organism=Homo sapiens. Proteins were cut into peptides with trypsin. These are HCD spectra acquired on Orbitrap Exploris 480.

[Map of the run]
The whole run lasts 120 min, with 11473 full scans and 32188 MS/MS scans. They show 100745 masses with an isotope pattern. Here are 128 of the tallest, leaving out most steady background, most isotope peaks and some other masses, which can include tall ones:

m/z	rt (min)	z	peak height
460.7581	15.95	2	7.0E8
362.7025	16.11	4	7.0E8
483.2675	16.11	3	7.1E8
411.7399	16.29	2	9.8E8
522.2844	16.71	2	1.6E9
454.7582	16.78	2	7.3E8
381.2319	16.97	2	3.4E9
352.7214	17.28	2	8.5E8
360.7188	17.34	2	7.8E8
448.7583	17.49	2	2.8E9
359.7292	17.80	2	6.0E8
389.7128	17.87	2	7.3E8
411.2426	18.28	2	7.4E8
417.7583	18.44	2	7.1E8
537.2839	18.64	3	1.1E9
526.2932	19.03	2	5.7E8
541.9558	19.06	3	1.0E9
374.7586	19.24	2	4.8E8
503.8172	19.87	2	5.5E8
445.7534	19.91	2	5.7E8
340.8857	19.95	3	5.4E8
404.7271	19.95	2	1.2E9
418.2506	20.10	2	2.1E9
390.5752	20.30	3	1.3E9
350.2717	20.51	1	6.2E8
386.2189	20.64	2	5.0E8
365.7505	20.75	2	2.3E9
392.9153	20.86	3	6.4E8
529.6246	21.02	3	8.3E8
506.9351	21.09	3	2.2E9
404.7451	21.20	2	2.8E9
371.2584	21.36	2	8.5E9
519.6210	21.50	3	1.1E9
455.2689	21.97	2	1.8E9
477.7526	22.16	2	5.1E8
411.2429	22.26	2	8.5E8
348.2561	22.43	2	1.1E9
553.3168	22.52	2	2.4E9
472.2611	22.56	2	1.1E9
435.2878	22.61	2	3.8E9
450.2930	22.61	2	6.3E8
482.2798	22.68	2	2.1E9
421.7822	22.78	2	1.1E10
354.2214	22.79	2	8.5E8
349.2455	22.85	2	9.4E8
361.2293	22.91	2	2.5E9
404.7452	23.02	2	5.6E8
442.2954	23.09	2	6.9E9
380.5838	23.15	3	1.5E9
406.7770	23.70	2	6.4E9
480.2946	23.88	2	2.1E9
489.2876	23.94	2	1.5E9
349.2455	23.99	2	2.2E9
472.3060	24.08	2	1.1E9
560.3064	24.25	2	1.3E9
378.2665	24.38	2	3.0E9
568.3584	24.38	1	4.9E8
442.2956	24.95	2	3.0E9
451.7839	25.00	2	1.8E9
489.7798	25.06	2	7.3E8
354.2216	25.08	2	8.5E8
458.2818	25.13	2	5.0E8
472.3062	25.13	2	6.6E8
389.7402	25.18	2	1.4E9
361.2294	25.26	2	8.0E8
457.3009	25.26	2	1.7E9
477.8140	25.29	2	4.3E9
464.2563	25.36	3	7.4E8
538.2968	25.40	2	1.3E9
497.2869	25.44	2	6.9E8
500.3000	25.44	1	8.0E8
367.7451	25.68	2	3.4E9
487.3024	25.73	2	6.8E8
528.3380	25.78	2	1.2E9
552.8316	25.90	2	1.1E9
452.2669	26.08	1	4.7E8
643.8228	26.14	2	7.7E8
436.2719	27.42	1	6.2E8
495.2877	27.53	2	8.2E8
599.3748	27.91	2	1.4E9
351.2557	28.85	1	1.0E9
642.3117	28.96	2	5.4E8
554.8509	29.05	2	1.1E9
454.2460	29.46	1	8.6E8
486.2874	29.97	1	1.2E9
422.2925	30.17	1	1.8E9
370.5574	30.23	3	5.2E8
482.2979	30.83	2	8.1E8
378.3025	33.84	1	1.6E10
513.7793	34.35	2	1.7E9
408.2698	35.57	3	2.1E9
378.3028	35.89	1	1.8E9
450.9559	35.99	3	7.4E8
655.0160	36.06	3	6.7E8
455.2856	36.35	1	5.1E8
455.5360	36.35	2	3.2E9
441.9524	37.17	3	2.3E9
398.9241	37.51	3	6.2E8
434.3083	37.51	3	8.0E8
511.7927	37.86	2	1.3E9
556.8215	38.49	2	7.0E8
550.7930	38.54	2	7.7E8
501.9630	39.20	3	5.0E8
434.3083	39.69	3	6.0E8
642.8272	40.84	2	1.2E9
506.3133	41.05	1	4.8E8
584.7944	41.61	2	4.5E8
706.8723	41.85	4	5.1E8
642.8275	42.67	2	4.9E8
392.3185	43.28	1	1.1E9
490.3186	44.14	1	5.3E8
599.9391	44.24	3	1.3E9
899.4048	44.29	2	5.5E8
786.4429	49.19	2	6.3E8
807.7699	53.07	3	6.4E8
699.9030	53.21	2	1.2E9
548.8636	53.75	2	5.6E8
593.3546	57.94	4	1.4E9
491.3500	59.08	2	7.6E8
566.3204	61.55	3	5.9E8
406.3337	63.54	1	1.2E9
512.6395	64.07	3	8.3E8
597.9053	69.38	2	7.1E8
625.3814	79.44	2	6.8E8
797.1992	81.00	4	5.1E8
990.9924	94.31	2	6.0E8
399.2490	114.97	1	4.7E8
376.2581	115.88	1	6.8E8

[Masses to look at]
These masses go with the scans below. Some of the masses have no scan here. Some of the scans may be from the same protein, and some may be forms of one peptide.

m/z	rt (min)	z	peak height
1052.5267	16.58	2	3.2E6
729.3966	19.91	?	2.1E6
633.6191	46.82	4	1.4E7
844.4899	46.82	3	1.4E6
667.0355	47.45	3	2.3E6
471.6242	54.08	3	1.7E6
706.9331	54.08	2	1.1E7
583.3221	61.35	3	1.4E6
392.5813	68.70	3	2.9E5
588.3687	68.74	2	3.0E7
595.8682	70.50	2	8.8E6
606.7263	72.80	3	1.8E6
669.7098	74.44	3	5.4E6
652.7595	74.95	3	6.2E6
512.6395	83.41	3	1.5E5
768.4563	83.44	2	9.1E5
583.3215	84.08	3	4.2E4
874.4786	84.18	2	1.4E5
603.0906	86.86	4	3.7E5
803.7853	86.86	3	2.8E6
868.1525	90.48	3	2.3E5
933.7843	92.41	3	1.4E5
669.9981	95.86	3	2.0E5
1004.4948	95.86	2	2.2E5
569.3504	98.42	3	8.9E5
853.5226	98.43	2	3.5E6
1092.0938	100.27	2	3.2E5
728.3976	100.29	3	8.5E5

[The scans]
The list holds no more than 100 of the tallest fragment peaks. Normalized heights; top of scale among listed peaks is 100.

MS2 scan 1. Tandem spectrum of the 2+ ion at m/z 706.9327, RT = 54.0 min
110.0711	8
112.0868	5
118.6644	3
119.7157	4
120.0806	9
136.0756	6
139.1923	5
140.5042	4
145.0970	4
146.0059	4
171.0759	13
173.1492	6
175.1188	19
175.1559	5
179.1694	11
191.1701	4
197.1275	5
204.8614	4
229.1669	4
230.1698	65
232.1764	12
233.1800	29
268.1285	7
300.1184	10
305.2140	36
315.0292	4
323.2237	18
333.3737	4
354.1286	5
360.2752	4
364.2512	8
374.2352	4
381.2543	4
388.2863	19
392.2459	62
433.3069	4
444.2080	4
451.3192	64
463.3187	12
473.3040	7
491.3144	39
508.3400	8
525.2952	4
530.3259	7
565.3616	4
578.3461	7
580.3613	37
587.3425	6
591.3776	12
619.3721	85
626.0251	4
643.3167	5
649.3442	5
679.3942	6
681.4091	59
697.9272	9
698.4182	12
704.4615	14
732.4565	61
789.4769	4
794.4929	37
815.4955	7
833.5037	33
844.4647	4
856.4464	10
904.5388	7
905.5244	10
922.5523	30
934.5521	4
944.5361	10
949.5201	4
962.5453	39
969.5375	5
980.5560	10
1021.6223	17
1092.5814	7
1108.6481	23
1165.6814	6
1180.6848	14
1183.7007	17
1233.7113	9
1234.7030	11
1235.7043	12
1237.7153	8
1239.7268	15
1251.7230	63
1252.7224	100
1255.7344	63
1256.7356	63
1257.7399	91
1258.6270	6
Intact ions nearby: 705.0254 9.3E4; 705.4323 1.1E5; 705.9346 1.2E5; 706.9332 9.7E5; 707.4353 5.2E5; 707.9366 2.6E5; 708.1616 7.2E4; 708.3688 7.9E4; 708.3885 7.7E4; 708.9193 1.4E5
Ions assigned:
451.32 → y1 +K(+304.21)
580.36 → y2 +E
681.41 → y3 +T
794.49 → y4 +L
922.55 → y5 +Q
1021.62 → y6 +V
392.25 → b1 +(+304.21)-S
491.31 → b2 +V
619.37 → b3 +Q
732.46 → b4 +L
833.50 → b5 +T
962.55 → b6 +E
433.31 → y1-H2O
904.54 → y5-H2O
905.52 → y5-NH3
473.30 → b2-H2O
815.50 → b5-H2O
944.54 → b6-H2O
364.25 → a1
463.32 → a2
591.38 → a3
704.46 → a4
934.55 → a6
697.93 → prec-H2O²⁺
698.42 → prec-NH3²⁺
305.21 → cleaved tag
Assignment: (+304.21)-SVQLTEK(+304.21)
Posterior probability: 0.99
Source protein: Complement C3 (C3, P01024)

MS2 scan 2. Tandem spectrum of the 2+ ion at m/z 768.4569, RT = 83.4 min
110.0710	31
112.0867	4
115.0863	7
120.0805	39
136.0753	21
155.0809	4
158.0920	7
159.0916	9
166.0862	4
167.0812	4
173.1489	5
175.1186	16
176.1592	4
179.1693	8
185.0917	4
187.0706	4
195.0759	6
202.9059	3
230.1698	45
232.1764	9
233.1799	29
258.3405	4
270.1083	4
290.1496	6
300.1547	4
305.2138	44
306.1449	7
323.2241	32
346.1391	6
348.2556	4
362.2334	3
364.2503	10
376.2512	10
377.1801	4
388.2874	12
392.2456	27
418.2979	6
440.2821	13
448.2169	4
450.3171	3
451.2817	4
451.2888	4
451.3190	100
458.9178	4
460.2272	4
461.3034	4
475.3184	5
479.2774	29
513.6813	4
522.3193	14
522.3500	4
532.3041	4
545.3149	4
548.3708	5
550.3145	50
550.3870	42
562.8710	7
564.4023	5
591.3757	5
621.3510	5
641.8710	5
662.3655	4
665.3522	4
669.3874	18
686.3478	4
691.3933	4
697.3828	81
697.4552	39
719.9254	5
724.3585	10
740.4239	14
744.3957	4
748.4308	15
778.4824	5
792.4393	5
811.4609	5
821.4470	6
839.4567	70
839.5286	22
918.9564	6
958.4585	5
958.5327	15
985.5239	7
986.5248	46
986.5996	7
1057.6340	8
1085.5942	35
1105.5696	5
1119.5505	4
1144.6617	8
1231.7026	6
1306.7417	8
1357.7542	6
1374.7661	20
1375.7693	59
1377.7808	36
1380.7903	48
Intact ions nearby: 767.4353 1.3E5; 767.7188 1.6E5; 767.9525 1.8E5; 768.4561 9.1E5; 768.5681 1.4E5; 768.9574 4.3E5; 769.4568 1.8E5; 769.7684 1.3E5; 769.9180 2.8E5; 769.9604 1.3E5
Ions assigned:
451.32 → y1 +K(+304.21)
550.39 → y2 +V
697.46 → y3 +F
839.53 → y5 +AA
986.60 → y6 +F
1057.63 → y7 +A
1144.66 → y8 +S
392.25 → b1 +(+304.21)-S
479.28 → b2 +S
550.31 → b3 +A
697.38 → b4 +F
839.46 → b6 +AA
986.52 → b7 +F
1085.59 → b8 +V
532.30 → b3-H2O
821.45 → b6-H2O
364.25 → a1
451.28 → a2
522.32 → a3
669.39 → a4
811.46 → a6
958.53 → a7
290.15 → internal AFA
306.14 → internal SAF
377.18 → internal SAFA
120.08 → Imm-F
305.21 → cleaved tag
Assignment: (+304.21)-SSAFAAFVK(+304.21)
Posterior probability: 0.99
Source protein: Complement C3 (C3, P01024)

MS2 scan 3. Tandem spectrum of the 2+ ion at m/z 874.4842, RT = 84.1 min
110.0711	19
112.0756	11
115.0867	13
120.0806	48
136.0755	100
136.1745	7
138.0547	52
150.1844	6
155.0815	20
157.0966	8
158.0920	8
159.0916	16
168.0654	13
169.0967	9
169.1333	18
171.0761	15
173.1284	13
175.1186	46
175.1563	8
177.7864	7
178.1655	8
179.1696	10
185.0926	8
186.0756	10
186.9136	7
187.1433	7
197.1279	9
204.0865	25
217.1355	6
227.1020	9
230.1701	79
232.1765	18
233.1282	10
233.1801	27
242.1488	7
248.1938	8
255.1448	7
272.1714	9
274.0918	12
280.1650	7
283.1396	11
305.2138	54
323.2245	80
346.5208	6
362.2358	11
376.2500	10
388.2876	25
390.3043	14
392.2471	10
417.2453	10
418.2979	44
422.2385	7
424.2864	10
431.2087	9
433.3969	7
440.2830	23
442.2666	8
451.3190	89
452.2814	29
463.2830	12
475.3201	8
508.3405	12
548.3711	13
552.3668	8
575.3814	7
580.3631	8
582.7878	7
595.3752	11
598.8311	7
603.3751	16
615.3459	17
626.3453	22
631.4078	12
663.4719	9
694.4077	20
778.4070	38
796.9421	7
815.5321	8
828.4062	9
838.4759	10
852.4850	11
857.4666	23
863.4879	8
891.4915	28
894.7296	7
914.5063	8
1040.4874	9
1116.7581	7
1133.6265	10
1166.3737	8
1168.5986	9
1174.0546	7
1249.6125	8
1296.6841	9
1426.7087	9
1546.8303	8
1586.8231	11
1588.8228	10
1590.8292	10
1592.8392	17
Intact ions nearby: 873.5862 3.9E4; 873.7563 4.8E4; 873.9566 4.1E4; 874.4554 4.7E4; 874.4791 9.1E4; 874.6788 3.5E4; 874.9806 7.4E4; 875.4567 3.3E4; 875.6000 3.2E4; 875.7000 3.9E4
Ions assigned:
451.32 → y1 +K(+304.21)
580.36 → y2 +E
694.41 → y3 +N
857.47 → y4 +Y
1133.63 → y6 +YI
1296.68 → y7 +Y
452.28 → b1 +(+304.21)-F
615.35 → b2 +Y
778.41 → b3 +Y
891.49 → b4 +I
1168.60 → b6 +YN
424.29 → a1
120.08 → Imm-F
136.08 → Imm-Y
305.21 → cleaved tag
Assignment: (+304.21)-FYYIYNEK(+304.21)
Posterior probability: 0.90
Source protein: Complement C3 (C3, P01024)

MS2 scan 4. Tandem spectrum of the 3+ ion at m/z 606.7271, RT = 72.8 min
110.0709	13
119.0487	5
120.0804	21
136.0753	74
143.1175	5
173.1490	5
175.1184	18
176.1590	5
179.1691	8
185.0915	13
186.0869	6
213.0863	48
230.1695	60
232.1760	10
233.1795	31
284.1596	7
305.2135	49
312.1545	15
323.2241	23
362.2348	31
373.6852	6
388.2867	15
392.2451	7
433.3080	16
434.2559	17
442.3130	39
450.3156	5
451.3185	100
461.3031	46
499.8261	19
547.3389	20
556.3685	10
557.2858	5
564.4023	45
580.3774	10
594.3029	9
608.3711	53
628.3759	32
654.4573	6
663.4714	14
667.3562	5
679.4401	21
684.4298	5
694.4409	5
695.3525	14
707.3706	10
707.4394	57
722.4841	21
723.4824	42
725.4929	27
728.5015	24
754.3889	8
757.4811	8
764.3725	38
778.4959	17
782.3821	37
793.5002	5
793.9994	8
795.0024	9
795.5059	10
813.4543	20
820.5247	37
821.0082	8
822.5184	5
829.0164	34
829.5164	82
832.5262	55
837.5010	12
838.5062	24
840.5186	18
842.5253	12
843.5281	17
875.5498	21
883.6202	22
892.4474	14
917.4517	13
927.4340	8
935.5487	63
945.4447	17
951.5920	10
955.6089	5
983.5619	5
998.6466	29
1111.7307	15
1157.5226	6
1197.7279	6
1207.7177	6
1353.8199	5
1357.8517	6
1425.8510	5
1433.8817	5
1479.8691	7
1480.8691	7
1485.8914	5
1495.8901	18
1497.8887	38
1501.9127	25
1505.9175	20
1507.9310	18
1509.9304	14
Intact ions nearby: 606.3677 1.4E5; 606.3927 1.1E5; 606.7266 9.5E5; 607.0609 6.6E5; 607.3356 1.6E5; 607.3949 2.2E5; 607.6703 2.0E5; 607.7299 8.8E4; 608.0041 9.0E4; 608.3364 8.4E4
Ions assigned:
451.32 → y1 +K(+304.21)
883.62 → y2 +K(+304.21)
442.31 → y2²⁺
998.65 → y3 +N(+0.98)
499.83 → y3²⁺
1111.73 → y4 +L
556.37 → y4²⁺
679.44 → y6²⁺ +FV
362.23 → b1 +(+304.21)-G
461.30 → b2 +V
608.37 → b3 +F
707.44 → b4 +V
820.52 → b5 +L
935.55 → b6 +N(+0.98)
684.43 → b7²⁺ +K(+304.21)
433.31 → a2
580.38 → a3
120.08 → Imm-F
305.21 → cleaved tag
Assignment: (+304.21)-GVFVLN(+0.98)K(+304.21)K(+304.21)
Posterior probability: 0.99
Source protein: Complement C3 (C3, P01024)

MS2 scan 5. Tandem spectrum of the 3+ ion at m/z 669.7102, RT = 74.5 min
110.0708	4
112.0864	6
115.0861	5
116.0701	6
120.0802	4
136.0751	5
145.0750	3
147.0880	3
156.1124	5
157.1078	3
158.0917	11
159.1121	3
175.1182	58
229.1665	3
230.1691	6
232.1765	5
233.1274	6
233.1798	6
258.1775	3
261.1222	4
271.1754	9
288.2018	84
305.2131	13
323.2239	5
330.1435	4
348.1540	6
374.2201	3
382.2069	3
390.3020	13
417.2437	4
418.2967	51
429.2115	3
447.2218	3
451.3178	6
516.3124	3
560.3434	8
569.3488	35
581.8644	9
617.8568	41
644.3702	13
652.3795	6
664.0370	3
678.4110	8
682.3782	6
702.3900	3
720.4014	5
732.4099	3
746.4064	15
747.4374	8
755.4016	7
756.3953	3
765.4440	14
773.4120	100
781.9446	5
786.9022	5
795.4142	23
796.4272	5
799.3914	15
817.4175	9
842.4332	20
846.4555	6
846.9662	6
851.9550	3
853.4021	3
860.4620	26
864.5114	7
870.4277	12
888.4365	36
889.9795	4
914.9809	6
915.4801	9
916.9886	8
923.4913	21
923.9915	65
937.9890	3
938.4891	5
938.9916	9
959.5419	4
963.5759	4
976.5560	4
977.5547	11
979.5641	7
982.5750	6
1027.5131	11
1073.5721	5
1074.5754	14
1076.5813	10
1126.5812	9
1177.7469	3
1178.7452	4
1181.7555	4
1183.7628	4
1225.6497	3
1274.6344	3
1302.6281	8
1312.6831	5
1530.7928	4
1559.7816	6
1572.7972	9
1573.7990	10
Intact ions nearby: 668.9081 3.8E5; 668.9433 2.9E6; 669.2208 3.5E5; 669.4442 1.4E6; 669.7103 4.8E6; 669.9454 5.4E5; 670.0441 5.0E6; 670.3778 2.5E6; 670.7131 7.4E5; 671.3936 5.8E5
Ions assigned:
175.12 → y1 +R
288.20 → y2 +I
417.24 → y3 +E
516.31 → y4 +V
644.37 → y5 +Q
773.41 → y6 +E
888.44 → y7 +N(+0.98)
795.41 → y13²⁺
418.30 → b1 +(+304.21)-L
678.41 → b3 +PY
765.44 → b4 +S
864.51 → b5 +V
963.58 → b6 +V
560.34 → b7²⁺ +R
617.86 → b8²⁺ +N(+0.98)
682.38 → b9²⁺ +E
746.41 → b10²⁺ +Q
860.46 → b12²⁺ +VE
157.11 → y1-H2O
158.09 → y1-NH3
271.18 → y2-NH3
755.40 → y6-H2O
870.43 → y7-H2O
1027.51 → y8-NH3
1126.58 → y9-NH3
1225.65 → y10-NH3
1312.68 → y11-NH3
1572.80 → y13-NH3
786.90 → y13-NH3²⁺
747.44 → b4-H2O
851.96 → b12-NH3²⁺
390.30 → a1
664.04 → prec-NH3³⁺
233.13 → internal PY-CO
261.12 → internal PY
330.14 → internal PYS-H2O
348.15 → internal PYS
447.22 → internal PYSV
702.39 → internal PYSVVR
112.09 → Imm-R-NH3
136.08 → Imm-Y
305.21 → cleaved tag
1573.80 → y13-NH3 M+1
Assignment: (+304.21)-LPYSVVRN(+0.98)EQVEIR
Posterior probability: 0.99
Source protein: Complement C3 (C3, P01024)

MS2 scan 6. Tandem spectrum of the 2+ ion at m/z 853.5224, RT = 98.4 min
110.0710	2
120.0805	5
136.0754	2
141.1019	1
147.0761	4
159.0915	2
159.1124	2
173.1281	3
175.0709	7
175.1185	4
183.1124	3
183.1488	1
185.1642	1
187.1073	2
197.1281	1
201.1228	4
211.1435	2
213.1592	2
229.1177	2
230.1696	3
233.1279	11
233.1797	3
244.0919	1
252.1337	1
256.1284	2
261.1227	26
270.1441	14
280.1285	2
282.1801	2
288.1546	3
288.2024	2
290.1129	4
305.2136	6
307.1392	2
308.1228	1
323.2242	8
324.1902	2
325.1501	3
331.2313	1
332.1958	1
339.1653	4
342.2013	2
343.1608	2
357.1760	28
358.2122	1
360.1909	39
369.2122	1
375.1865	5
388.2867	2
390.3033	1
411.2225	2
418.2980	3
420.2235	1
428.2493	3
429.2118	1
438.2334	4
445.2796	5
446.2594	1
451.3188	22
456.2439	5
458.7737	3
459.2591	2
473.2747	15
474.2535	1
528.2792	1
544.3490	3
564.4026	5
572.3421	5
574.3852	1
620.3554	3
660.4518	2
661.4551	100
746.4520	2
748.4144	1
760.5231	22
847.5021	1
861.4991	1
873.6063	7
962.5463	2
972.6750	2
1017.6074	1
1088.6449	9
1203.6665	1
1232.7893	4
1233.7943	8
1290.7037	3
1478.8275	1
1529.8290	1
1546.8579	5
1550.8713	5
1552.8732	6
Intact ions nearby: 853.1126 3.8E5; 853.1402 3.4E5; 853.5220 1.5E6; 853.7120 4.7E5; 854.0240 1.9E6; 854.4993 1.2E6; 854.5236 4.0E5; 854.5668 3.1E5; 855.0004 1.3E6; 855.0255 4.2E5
Ions assigned:
451.32 → y1 +K(+304.21)
564.40 → y2 +L
661.46 → y3 +P
760.52 → y4 +V
873.61 → y5 +I
972.68 → y6 +V
1232.79 → y8 +PY
175.07 → b2 +SS
288.15 → b3 +L
375.19 → b4 +S
474.25 → b5 +V
270.14 → b3-H2O
357.18 → b4-H2O
456.24 → b5-H2O
147.08 → a2
446.26 → a5
159.11 → internal SV-CO
173.13 → internal SL-CO
183.11 → internal SL-H2O
183.15 → internal PL-CO
185.16 → internal VI-CO
187.11 → internal SV
197.13 → internal VP
201.12 → internal SL
211.14 → internal PL
213.16 → internal VI
233.13 → internal PY-CO
261.12 → internal PY
360.19 → internal VPY
459.26 → internal VPYV
473.27 → internal PYVI
572.34 → internal PYVIV
136.08 → Imm-Y
305.21 → cleaved tag
Assignment: SSLSVPYVIVPLK(+304.21)
Posterior probability: 0.99
Source protein: Complement C3 (C3, P01024)

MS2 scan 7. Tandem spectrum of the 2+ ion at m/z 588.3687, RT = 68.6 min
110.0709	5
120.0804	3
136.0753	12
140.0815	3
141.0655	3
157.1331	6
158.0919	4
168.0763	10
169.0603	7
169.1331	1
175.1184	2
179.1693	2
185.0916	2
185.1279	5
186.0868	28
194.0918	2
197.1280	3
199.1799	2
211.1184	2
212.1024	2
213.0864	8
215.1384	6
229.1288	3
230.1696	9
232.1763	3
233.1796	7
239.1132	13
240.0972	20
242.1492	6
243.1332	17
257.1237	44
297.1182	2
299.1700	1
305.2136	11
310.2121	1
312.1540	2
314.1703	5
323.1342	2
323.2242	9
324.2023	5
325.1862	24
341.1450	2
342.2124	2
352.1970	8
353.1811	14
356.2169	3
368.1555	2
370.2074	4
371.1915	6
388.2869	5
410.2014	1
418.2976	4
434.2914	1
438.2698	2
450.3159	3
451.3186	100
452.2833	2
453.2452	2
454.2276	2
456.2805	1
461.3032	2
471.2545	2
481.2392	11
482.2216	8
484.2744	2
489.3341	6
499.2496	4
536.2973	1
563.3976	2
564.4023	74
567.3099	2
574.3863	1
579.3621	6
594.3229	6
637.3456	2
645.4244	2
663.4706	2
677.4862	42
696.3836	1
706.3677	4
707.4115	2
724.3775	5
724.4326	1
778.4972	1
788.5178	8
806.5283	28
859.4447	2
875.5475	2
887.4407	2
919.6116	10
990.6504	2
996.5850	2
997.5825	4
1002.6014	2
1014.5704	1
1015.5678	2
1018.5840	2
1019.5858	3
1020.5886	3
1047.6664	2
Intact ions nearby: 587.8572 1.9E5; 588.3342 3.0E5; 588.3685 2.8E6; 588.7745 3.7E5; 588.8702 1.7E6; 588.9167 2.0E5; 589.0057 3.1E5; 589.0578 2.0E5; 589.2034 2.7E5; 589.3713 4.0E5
Ions assigned:
451.32 → y1 +K(+304.21)
564.40 → y2 +I
677.49 → y3 +L
806.53 → y4 +E
919.61 → y5 +L
990.65 → y6 +A
1047.67 → y7 +G
186.09 → b2 +QG
257.12 → b3 +A
370.21 → b4 +L
499.25 → b5 +E
434.29 → y1-NH3
788.52 → y4-H2O
168.08 → b2-H2O
169.06 → b2-NH3
239.11 → b3-H2O
240.10 → b3-NH3
352.20 → b4-H2O
353.18 → b4-NH3
481.24 → b5-H2O
482.22 → b5-NH3
594.32 → b6-H2O
707.41 → b7-H2O
158.09 → a2
229.13 → a3
342.21 → a4
471.25 → a5
579.36 → prec-H2O²⁺
157.13 → internal AL-CO
185.13 → internal AL
215.14 → internal LE-CO
242.15 → internal GAL
243.13 → internal LE
314.17 → internal ALE
356.22 → internal LEL
371.19 → internal GALE
305.21 → cleaved tag
Assignment: QGALELIK(+304.21)
Posterior probability: 0.99
Source protein: Complement C3 (C3, P01024)

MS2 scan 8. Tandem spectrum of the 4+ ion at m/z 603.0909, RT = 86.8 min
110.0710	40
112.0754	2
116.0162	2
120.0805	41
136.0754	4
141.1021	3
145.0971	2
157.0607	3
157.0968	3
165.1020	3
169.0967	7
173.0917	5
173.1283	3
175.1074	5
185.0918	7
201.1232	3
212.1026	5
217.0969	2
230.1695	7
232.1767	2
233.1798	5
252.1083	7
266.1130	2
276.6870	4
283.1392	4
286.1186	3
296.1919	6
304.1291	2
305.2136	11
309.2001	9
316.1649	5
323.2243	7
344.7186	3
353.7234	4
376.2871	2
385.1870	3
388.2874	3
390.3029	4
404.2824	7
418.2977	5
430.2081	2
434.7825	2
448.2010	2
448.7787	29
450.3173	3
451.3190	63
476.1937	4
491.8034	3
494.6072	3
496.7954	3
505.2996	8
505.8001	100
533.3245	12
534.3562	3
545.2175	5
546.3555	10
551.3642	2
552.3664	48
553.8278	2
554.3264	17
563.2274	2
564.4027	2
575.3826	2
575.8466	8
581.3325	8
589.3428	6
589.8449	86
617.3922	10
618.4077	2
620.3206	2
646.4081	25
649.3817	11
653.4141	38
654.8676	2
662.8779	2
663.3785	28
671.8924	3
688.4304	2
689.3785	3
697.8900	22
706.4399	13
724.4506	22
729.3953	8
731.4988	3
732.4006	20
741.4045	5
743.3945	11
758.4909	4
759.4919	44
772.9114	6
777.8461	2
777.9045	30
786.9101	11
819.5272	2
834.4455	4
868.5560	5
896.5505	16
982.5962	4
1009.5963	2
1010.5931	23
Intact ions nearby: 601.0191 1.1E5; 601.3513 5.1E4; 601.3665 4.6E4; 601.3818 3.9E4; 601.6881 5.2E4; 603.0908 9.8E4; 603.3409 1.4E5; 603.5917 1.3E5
Ions assigned:
451.32 → y1 +K(+304.21)
552.37 → y2 +T
276.69 → y2²⁺
653.41 → y3 +T
724.45 → y4 +A
404.28 → b1 +(+304.21)-V
533.32 → b2 +E
646.41 → b3 +L
759.49 → b4 +L
896.55 → b5 +H
448.78 → b5²⁺
1010.59 → b6 +N
505.80 → b6²⁺
554.33 → b7²⁺ +P
589.84 → b8²⁺ +A
663.38 → b9²⁺ +F
743.39 → b10²⁺ +C(+57.02)
786.91 → b11²⁺ +S
534.36 → y2-H2O
706.44 → y4-H2O
353.72 → y4-H2O²⁺
819.53 → y5-H2O
496.80 → b6-H2O²⁺
581.33 → b8-NH3²⁺
654.87 → b9-NH3²⁺
777.90 → b11-H2O²⁺
834.45 → b12-H2O²⁺
376.29 → a1
618.41 → a3
731.50 → a4
868.56 → a5
982.60 → a6
141.10 → internal PA-CO
145.10 → internal AT-CO
169.10 → internal PA
173.09 → internal AT
173.13 → internal SL-CO
201.12 → internal SL
212.10 → internal NP
252.11 → internal HN
283.14 → internal NPA
316.16 → internal PAF
430.21 → internal NPAF
476.19 → internal PAFC(+57.02)
563.23 → internal PAFC(+57.02)S
110.07 → Imm-H
120.08 → Imm-F
305.21 → cleaved tag
Assignment: (+304.21)-VELLHNPAFC(+57.02)SLATTK(+304.21)
Posterior probability: 0.99
Source protein: Complement C3 (C3, P01024)

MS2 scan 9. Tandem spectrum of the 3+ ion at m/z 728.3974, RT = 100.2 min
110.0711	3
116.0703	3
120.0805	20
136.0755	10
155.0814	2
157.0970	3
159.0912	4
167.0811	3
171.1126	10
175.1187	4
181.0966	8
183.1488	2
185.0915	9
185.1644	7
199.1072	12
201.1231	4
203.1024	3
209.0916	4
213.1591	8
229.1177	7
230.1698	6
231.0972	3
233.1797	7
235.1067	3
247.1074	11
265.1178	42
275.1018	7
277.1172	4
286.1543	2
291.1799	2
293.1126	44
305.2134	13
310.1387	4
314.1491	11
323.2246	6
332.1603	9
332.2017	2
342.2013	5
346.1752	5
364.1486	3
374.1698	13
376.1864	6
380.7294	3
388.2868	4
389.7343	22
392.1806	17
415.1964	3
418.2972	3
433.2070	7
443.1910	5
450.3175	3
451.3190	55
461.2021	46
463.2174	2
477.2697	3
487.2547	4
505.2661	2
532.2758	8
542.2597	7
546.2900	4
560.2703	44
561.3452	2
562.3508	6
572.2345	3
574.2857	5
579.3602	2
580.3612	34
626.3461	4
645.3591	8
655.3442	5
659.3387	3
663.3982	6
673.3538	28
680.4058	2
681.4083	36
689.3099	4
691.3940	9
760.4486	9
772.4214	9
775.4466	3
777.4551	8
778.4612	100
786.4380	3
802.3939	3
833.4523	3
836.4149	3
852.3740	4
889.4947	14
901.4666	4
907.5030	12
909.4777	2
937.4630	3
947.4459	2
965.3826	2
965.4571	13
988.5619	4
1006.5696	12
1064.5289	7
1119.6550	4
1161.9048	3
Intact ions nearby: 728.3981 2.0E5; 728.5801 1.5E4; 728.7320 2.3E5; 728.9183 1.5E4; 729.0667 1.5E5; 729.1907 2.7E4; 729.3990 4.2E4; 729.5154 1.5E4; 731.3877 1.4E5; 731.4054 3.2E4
Ions assigned:
451.32 → y1 +K(+304.21)
580.36 → y2 +E
681.41 → y3 +T
778.46 → y4 +P
389.73 → y4²⁺
907.50 → y5 +E
1006.57 → y6 +V
1119.66 → y7 +I
293.11 → b2 +EY
392.18 → b3 +V
505.27 → b4 +L
836.41 → b7 +PSF
965.46 → b8 +E
1064.53 → b9 +V
562.35 → y2-H2O
663.40 → y3-H2O
332.20 → y3-H2O²⁺
760.45 → y4-H2O
380.73 → y4-H2O²⁺
889.49 → y5-H2O
988.56 → y6-H2O
275.10 → b2-H2O
374.17 → b3-H2O
487.25 → b4-H2O
947.45 → b8-H2O
265.12 → a2
477.27 → a4
937.46 → a8
157.10 → internal PS-CO
167.08 → internal PS-H2O
171.11 → internal PT-CO
181.10 → internal PT-H2O
185.09 → internal PS
185.16 → internal VL-CO
199.11 → internal PT
201.12 → internal EV-CO
203.10 → internal TE-CO
213.16 → internal VL
229.12 → internal EV
231.10 → internal TE
235.11 → internal SF
277.12 → internal FE
314.15 → internal PSF-H2O
332.16 → internal PSF
342.20 → internal EVI
364.15 → internal SFE
376.19 → internal FEV
461.20 → internal PSFE
463.22 → internal SFEV
560.27 → internal PSFEV
673.35 → internal PSFEVI
120.08 → Imm-F
136.08 → Imm-Y
305.21 → cleaved tag
Assignment: EYVLPSFEVIVEPTEK(+304.21)
Posterior probability: 0.99
Source protein: Complement C3 (C3, P01024)

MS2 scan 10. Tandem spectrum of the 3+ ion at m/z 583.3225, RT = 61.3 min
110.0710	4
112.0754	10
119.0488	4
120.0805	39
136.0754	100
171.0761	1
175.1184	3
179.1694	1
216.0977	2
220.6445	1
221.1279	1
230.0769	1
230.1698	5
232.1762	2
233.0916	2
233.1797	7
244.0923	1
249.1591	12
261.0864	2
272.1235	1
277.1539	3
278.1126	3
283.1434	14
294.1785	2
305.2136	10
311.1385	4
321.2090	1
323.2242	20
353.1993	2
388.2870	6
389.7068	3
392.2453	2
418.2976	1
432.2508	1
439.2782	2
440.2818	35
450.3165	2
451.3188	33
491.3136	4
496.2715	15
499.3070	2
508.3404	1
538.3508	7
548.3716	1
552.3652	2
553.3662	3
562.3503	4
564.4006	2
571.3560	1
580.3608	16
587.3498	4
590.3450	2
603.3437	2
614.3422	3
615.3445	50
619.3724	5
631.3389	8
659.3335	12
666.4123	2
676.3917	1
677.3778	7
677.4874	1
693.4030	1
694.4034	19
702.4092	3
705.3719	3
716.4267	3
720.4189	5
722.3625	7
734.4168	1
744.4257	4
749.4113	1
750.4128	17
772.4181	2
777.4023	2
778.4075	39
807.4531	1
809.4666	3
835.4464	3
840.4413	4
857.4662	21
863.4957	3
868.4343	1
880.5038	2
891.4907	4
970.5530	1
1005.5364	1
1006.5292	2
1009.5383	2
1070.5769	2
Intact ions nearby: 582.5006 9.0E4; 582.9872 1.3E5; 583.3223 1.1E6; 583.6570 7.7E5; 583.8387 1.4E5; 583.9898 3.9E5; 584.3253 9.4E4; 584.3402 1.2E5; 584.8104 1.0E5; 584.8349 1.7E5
The same neutral mass as scan 3, in a different charge state, but 23 min earlier. The peaks in common include that scan's b2, b3, b4, y1, y2, y3 and y4.
Ions assigned:
451.32 → y1 +K(+304.21)
580.36 → y2 +E
694.40 → y3 +N
857.47 → y4 +Y
970.55 → y5 +I
615.34 → b2 +(+304.21)-FY
778.41 → b3 +Y
891.49 → b4 +I
562.35 → y2-H2O
676.39 → y3-H2O
677.38 → y3-NH3
840.44 → y4-NH3
587.35 → a2
750.41 → a3
863.50 → a4
216.10 → internal NE-CO
244.09 → internal NE
249.16 → internal YI-CO
277.15 → internal YI
278.11 → internal YN
120.08 → Imm-F
136.08 → Imm-Y
305.21 → cleaved tag
Assignment: (+304.21)-FYYIYNEK(+304.21)
Posterior probability: 0.99
Source protein: Complement C3 (C3, P01024)

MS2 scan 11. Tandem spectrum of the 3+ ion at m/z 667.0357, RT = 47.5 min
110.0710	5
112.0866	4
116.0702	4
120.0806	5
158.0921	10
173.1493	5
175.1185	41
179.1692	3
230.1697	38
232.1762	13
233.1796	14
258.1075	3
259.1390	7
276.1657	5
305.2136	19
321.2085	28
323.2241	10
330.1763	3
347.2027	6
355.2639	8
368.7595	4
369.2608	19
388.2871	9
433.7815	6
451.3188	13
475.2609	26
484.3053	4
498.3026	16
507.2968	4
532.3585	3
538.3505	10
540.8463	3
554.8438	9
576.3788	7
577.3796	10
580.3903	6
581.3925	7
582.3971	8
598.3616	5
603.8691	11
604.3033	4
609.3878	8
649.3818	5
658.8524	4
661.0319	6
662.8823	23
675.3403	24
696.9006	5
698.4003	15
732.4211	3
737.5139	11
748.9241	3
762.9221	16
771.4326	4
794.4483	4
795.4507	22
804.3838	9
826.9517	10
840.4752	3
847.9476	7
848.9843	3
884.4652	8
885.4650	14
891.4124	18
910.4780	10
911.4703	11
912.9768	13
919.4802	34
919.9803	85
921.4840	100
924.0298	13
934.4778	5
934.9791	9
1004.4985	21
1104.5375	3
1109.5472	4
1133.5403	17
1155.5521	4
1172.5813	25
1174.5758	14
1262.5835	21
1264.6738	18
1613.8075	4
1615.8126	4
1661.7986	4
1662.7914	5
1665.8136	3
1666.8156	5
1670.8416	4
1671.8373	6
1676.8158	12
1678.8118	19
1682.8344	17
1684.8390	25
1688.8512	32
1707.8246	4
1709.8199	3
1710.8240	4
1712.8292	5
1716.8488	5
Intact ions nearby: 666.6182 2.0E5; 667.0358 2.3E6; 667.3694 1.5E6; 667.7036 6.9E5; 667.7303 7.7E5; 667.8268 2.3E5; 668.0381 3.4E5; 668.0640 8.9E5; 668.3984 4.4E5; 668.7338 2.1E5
Ions assigned:
175.12 → y1 +R
276.17 → y2 +T
347.20 → y3 +A
475.26 → y4 +Q
604.30 → y5 +E
675.34 → y6 +A
804.38 → y7 +E
891.41 → y8 +S
1004.50 → y9 +L
1133.54 → y10 +E
1262.58 → y11 +Q(+0.98)
737.51 → b1 +(+304.21)-K(+304.21)
369.26 → b1²⁺
433.78 → b2²⁺ +Q(+0.98)
498.30 → b3²⁺ +E
554.84 → b4²⁺ +L
598.36 → b5²⁺ +S
662.88 → b6²⁺ +E
698.40 → b7²⁺ +A
762.92 → b8²⁺ +E
826.95 → b9²⁺ +Q
158.09 → y1-NH3
259.14 → y2-NH3
330.18 → y3-NH3
661.03 → prec-H2O³⁺
112.09 → Imm-R-NH3
305.21 → cleaved tag
Assignment: (+304.21)-K(+304.21)Q(+0.98)ELSEAEQATR
Posterior probability: 0.99
Source protein: Complement C3 (C3, P01024)

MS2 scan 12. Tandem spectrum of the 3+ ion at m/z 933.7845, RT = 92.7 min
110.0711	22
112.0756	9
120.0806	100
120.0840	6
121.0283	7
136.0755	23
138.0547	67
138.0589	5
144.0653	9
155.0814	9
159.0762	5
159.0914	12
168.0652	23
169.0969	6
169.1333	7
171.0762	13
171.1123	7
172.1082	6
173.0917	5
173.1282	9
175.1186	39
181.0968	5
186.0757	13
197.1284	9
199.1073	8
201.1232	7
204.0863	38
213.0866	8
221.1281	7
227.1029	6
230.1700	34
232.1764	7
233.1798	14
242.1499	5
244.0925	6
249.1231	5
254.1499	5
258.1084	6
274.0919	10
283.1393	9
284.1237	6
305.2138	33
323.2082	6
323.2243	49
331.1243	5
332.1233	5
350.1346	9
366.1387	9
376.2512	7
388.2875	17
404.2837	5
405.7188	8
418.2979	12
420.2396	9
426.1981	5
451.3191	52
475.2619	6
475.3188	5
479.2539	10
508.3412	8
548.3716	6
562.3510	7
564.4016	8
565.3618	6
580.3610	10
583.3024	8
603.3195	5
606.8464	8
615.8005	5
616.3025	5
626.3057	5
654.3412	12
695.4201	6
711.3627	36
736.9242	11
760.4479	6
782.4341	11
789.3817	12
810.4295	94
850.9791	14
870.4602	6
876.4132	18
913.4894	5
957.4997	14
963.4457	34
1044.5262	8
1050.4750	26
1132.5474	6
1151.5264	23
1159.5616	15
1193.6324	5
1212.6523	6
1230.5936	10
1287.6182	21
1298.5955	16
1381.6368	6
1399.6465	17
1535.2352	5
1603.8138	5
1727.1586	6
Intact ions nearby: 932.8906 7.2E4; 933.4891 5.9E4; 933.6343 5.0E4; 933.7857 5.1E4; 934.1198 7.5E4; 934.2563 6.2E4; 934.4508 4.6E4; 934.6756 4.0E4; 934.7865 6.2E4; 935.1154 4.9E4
Ions assigned:
175.12 → y1 +R
475.26 → y4 +TAQ
603.32 → y5 +Q
789.38 → y7 +GQ(+0.98)
876.41 → y8 +S
963.45 → y9 +S
1050.48 → y10 +S
1151.53 → y11 +T
1298.60 → y12 +F
1399.65 → y13 +T
420.24 → b1 +(+304.21)-D
583.30 → b2 +Y
654.34 → b3 +A
711.36 → b4 +G
810.43 → b5 +V
957.50 → b6 +F
1044.53 → b7 +S
1159.56 → b8 +D
1230.59 → b9 +A
1287.62 → b10 +G
1381.64 → y13-H2O
782.43 → a5
242.15 → internal AGL
244.09 → internal DAG
331.12 → internal SDAG
332.12 → internal FSD-H2O
350.13 → internal FSD
120.08 → Imm-F
136.08 → Imm-Y
305.21 → cleaved tag
Assignment: (+304.21)-DYAGVFSDAGLTFTSSSGQ(+0.98)QTAQR
Posterior probability: 0.90
Runners-up: (+304.21)-DYAGVFSDAGLTFTSSSGQQ(+0.98)TAQR (confidence 0.05)
Source protein: Complement C3 (C3, P01024)

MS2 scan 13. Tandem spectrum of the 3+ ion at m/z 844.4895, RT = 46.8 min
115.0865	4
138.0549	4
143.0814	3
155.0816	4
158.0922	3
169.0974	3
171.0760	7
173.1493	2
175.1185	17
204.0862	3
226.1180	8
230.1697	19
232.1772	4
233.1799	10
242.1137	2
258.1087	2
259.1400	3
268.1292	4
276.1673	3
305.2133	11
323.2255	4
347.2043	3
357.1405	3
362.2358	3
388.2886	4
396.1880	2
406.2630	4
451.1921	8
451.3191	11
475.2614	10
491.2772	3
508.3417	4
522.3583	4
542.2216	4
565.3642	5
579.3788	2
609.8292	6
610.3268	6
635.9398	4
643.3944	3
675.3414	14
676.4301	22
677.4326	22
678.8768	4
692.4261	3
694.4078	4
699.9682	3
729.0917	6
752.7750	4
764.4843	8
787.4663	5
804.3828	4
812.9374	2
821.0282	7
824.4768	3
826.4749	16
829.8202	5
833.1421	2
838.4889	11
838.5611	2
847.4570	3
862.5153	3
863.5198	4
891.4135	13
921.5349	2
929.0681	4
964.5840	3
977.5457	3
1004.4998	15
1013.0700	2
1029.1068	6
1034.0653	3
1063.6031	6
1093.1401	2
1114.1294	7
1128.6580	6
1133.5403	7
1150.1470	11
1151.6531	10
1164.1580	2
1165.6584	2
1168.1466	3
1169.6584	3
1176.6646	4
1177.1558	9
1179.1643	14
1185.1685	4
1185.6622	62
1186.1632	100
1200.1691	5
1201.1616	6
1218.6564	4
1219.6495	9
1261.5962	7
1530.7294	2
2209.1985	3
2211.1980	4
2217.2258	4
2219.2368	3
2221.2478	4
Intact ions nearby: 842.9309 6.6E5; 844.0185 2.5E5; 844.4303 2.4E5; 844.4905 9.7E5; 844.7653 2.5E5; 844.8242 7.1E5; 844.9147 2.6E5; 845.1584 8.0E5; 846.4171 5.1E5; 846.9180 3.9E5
Relative to scan 11, the neutral mass is about 532.36 Da heavier. Shared peaks include scan 11's y2, y3, y4, y6, y7, y8, y9 and y10. Moved by the same mass, divided by the ion's charge: scan 11's b2²⁺ to 699.97 (b4²⁺ here), b3²⁺ to 764.48 (b5²⁺ here), b4²⁺ to 821.03 (b6²⁺ here), b6²⁺ to 929.07 (b8²⁺ here), b7²⁺ to 964.58 (b9²⁺ here).
Ions assigned:
175.12 → y1 +R
276.17 → y2 +T
347.20 → y3 +A
475.26 → y4 +Q
675.34 → y6 +AE
804.38 → y7 +E
891.41 → y8 +S
1004.50 → y9 +L
1133.54 → y10 +E
1261.60 → y11 +Q
847.46 → y12²⁺ +K(+304.21)
1063.60 → y13²⁺ +K(+304.21)
406.26 → b1 +(+304.21)-T
838.56 → b2 +K(+304.21)
635.94 → b3²⁺ +K(+304.21)
699.97 → b4²⁺ +Q
764.48 → b5²⁺ +E
821.03 → b6²⁺ +L
929.07 → b8²⁺ +SE
964.58 → b9²⁺ +A
1029.11 → b10²⁺ +E
1093.14 → b11²⁺ +Q
1128.66 → b12²⁺ +A
1179.16 → b13²⁺ +T
158.09 → y1-NH3
259.14 → y2-NH3
838.49 → prec-H2O³⁺
305.21 → cleaved tag
Assignment: (+304.21)-TK(+304.21)K(+304.21)QELSEAEQATR
Posterior probability: 0.99
Source protein: Complement C3 (C3, P01024)

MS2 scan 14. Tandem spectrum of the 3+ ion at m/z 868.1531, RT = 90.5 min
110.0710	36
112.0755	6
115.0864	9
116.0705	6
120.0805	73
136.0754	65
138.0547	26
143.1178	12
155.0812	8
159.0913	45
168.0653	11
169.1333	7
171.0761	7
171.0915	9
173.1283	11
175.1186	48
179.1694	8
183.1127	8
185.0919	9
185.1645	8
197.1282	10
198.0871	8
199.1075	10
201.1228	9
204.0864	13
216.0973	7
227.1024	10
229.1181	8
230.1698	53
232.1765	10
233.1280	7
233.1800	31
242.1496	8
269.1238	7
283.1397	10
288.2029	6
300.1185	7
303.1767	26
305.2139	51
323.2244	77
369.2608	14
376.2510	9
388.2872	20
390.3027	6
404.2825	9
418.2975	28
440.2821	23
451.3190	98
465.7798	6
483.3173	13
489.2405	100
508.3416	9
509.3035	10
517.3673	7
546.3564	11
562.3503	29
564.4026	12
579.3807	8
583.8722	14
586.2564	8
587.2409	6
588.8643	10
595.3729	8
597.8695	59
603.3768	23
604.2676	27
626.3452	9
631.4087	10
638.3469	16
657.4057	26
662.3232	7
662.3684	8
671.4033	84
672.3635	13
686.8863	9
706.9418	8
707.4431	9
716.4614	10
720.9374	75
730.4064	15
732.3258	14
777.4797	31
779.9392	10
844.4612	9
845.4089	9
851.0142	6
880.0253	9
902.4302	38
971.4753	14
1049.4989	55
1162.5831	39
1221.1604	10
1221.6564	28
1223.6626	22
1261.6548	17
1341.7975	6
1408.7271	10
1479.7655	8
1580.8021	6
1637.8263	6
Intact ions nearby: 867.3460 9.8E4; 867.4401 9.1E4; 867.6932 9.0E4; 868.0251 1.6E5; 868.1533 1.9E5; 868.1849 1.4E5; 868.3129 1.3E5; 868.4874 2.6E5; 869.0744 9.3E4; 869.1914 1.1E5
Ions assigned:
175.12 → y1 +R
303.18 → y2 +Q
489.24 → y4 +GE
604.27 → y5 +D
732.33 → y6 +Q
845.41 → y7 +I
902.43 → y8 +G
1049.50 → y9 +F
1162.58 → y10 +I
1261.65 → y11 +V
1408.73 → y12 +F
1479.77 → y13 +A
1580.80 → y14 +T
1637.83 → y15 +G
369.26 → b1²⁺ +(+304.21)-K(+304.21)
483.32 → b3²⁺ +VE
562.35 → b5²⁺ +GT
597.87 → b6²⁺ +A
1341.80 → b7 +F
671.40 → b7²⁺
720.94 → b8²⁺ +V
777.48 → b9²⁺ +I
851.01 → b10²⁺ +F
586.26 → y5-H2O
587.24 → y5-NH3
588.86 → b6-H2O²⁺
201.12 → internal VE-CO
229.12 → internal VE
242.15 → internal IQ
120.08 → Imm-F
305.21 → cleaved tag
Assignment: (+304.21)-K(+304.21)VEGTAFVIFGIQDGEQR
Posterior probability: 0.99
Source protein: Complement C3 (C3, P01024)

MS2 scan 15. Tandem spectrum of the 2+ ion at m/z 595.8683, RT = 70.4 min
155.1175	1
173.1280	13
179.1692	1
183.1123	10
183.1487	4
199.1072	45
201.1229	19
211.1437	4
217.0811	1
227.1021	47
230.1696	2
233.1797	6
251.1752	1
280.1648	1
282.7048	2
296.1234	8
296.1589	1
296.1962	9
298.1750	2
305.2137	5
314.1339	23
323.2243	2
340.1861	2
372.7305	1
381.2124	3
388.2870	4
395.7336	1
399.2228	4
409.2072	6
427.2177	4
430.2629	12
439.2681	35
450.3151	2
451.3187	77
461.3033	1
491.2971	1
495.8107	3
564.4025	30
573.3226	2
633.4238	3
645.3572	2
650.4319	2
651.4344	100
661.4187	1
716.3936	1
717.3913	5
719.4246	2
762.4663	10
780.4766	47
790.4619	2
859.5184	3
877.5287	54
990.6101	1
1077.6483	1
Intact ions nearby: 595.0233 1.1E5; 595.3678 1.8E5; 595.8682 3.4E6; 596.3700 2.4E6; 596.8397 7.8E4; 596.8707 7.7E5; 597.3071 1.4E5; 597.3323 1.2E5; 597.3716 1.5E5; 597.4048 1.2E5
Ions assigned:
451.32 → y1 +K(+304.21)
564.40 → y2 +L
651.43 → y3 +S
780.48 → y4 +E
877.53 → y5 +P
439.27 → y5²⁺
990.61 → y6 +L
495.81 → y6²⁺
1077.65 → y7 +S
201.12 → b2 +IS
633.42 → y3-H2O
762.47 → y4-H2O
859.52 → y5-H2O
430.26 → y5-H2O²⁺
183.11 → b2-H2O
296.20 → b3-H2O
173.13 → a2
183.15 → internal LP-CO
199.11 → internal PE-CO
211.14 → internal LP
217.08 → internal ES
227.10 → internal PE
280.16 → internal SLP-H2O
296.12 → internal PES-H2O
298.18 → internal SLP
314.13 → internal PES
340.19 → internal LPE
427.22 → internal SLPE
305.21 → cleaved tag
Assignment: ISLPESLK(+304.21)
Posterior probability: 0.99
Source protein: Complement C3 (C3, P01024) (or a close relative)

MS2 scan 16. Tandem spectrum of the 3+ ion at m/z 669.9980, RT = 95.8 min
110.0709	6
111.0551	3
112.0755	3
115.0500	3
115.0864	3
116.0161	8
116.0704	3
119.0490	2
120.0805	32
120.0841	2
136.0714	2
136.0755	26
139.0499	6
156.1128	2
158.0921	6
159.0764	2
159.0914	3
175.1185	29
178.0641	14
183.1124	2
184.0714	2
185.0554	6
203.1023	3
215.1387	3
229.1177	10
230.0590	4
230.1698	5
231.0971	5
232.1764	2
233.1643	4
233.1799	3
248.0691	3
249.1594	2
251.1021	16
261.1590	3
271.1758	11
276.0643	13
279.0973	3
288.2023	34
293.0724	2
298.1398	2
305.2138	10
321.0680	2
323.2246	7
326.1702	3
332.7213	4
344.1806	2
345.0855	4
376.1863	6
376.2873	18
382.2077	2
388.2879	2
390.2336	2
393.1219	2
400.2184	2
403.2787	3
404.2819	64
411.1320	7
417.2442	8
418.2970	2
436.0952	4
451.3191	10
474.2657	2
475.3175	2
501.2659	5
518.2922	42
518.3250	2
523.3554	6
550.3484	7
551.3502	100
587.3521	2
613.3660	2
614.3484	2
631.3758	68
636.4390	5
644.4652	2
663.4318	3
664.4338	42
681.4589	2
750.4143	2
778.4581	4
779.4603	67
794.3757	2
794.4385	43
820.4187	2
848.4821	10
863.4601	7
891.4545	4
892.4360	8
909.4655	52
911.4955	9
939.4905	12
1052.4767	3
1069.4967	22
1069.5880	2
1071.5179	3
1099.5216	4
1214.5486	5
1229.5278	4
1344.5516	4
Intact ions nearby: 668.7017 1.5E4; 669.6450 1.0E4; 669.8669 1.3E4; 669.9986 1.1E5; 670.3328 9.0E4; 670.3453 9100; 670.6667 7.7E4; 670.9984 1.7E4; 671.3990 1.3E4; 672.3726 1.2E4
Ions assigned:
175.12 → y1 +R
288.20 → y2 +L
417.24 → y3 +E
518.29 → y4 +T
631.38 → y5 +I
794.44 → y6 +Y
909.47 → y7 +N(+0.98)
1069.50 → y8 +C(+57.02)
1229.53 → y9 +C(+57.02)
1344.55 → y10 +D
404.28 → b1 +(+304.21)-V
551.35 → b2 +F
664.43 → b3 +L
779.46 → b4 +D
939.49 → b5 +C(+57.02)
1099.52 → b6 +C(+57.02)
1214.55 → b7 +N(+0.98)
158.09 → y1-NH3
271.18 → y2-NH3
400.22 → y3-NH3
501.27 → y4-NH3
613.37 → y5-H2O
614.35 → y5-NH3
891.45 → y7-H2O
892.44 → y7-NH3
1052.48 → y8-NH3
376.29 → a1
523.36 → a2
636.44 → a3
911.50 → a5
203.10 → internal TE-CO
215.14 → internal IT
229.12 → internal LD
231.10 → internal TE
233.16 → internal FL-CO
248.07 → internal DC(+57.02)-CO
251.10 → internal N(+0.98)Y-CO
261.16 → internal FL
276.06 → internal DC(+57.02)
279.10 → internal N(+0.98)Y
293.07 → internal C(+57.02)C(+57.02)-CO
321.07 → internal C(+57.02)C(+57.02)
326.17 → internal ITE-H2O
344.18 → internal ITE
376.19 → internal FLD
436.10 → internal DC(+57.02)C(+57.02)
120.08 → Imm-F
136.08 → Imm-Y
305.21 → cleaved tag
Assignment: (+304.21)-VFLDC(+57.02)C(+57.02)N(+0.98)YITELR
Posterior probability: 0.99
Source protein: Complement C3 (C3, P01024)

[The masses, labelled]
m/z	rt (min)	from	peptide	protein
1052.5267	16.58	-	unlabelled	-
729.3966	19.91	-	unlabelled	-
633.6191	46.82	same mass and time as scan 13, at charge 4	(+304.21)-TK(+304.21)K(+304.21)QELSEAEQATR	C3
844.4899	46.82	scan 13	(+304.21)-TK(+304.21)K(+304.21)QELSEAEQATR	C3
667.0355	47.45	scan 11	(+304.21)-K(+304.21)Q(+0.98)ELSEAEQATR	C3
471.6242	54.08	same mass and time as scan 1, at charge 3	(+304.21)-SVQLTEK(+304.21)	C3
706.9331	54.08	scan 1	(+304.21)-SVQLTEK(+304.21)	C3
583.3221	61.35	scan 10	(+304.21)-FYYIYNEK(+304.21)	C3
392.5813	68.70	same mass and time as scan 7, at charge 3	QGALELIK(+304.21)	C3
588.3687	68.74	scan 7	QGALELIK(+304.21)	C3
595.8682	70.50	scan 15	ISLPESLK(+304.21)	C3 (or a close relative)
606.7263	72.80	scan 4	(+304.21)-GVFVLN(+0.98)K(+304.21)K(+304.21)	C3
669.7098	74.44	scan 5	(+304.21)-LPYSVVRN(+0.98)EQVEIR	C3
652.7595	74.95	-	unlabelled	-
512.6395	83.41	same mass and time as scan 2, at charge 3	(+304.21)-SSAFAAFVK(+304.21)	C3
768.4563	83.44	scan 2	(+304.21)-SSAFAAFVK(+304.21)	C3
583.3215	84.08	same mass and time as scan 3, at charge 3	(+304.21)-FYYIYNEK(+304.21)	C3
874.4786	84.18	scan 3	(+304.21)-FYYIYNEK(+304.21)	C3
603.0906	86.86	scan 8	(+304.21)-VELLHNPAFC(+57.02)SLATTK(+304.21)	C3
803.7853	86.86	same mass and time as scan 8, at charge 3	(+304.21)-VELLHNPAFC(+57.02)SLATTK(+304.21)	C3
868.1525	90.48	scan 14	(+304.21)-K(+304.21)VEGTAFVIFGIQDGEQR	C3
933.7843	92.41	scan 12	(+304.21)-DYAGVFSDAGLTFTSSSGQ(+0.98)QTAQR (site uncertain)	C3
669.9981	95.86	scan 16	(+304.21)-VFLDC(+57.02)C(+57.02)N(+0.98)YITELR	C3
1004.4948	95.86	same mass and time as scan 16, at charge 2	(+304.21)-VFLDC(+57.02)C(+57.02)N(+0.98)YITELR	C3
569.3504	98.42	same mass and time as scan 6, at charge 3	SSLSVPYVIVPLK(+304.21)	C3
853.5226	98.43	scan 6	SSLSVPYVIVPLK(+304.21)	C3
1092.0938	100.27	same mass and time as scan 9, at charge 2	EYVLPSFEVIVEPTEK(+304.21)	C3
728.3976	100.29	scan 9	EYVLPSFEVIVEPTEK(+304.21)	C3

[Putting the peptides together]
- Scans 1, 2, 3, 4, 5, 6, 7, 8, 9, 10, 11, 12, 13, 14, 15 and 16: 15 peptides of Complement C3 (C3, P01024). These scans cover residues 226-249, 264-289, 426-439, 601-608, 634-657, 672-678, 723-735, 835-848, 864-879, 892-904, 1043-1050 and 1063-1071 of its 1663 residues. 1 of the peptides could also come from a close relative.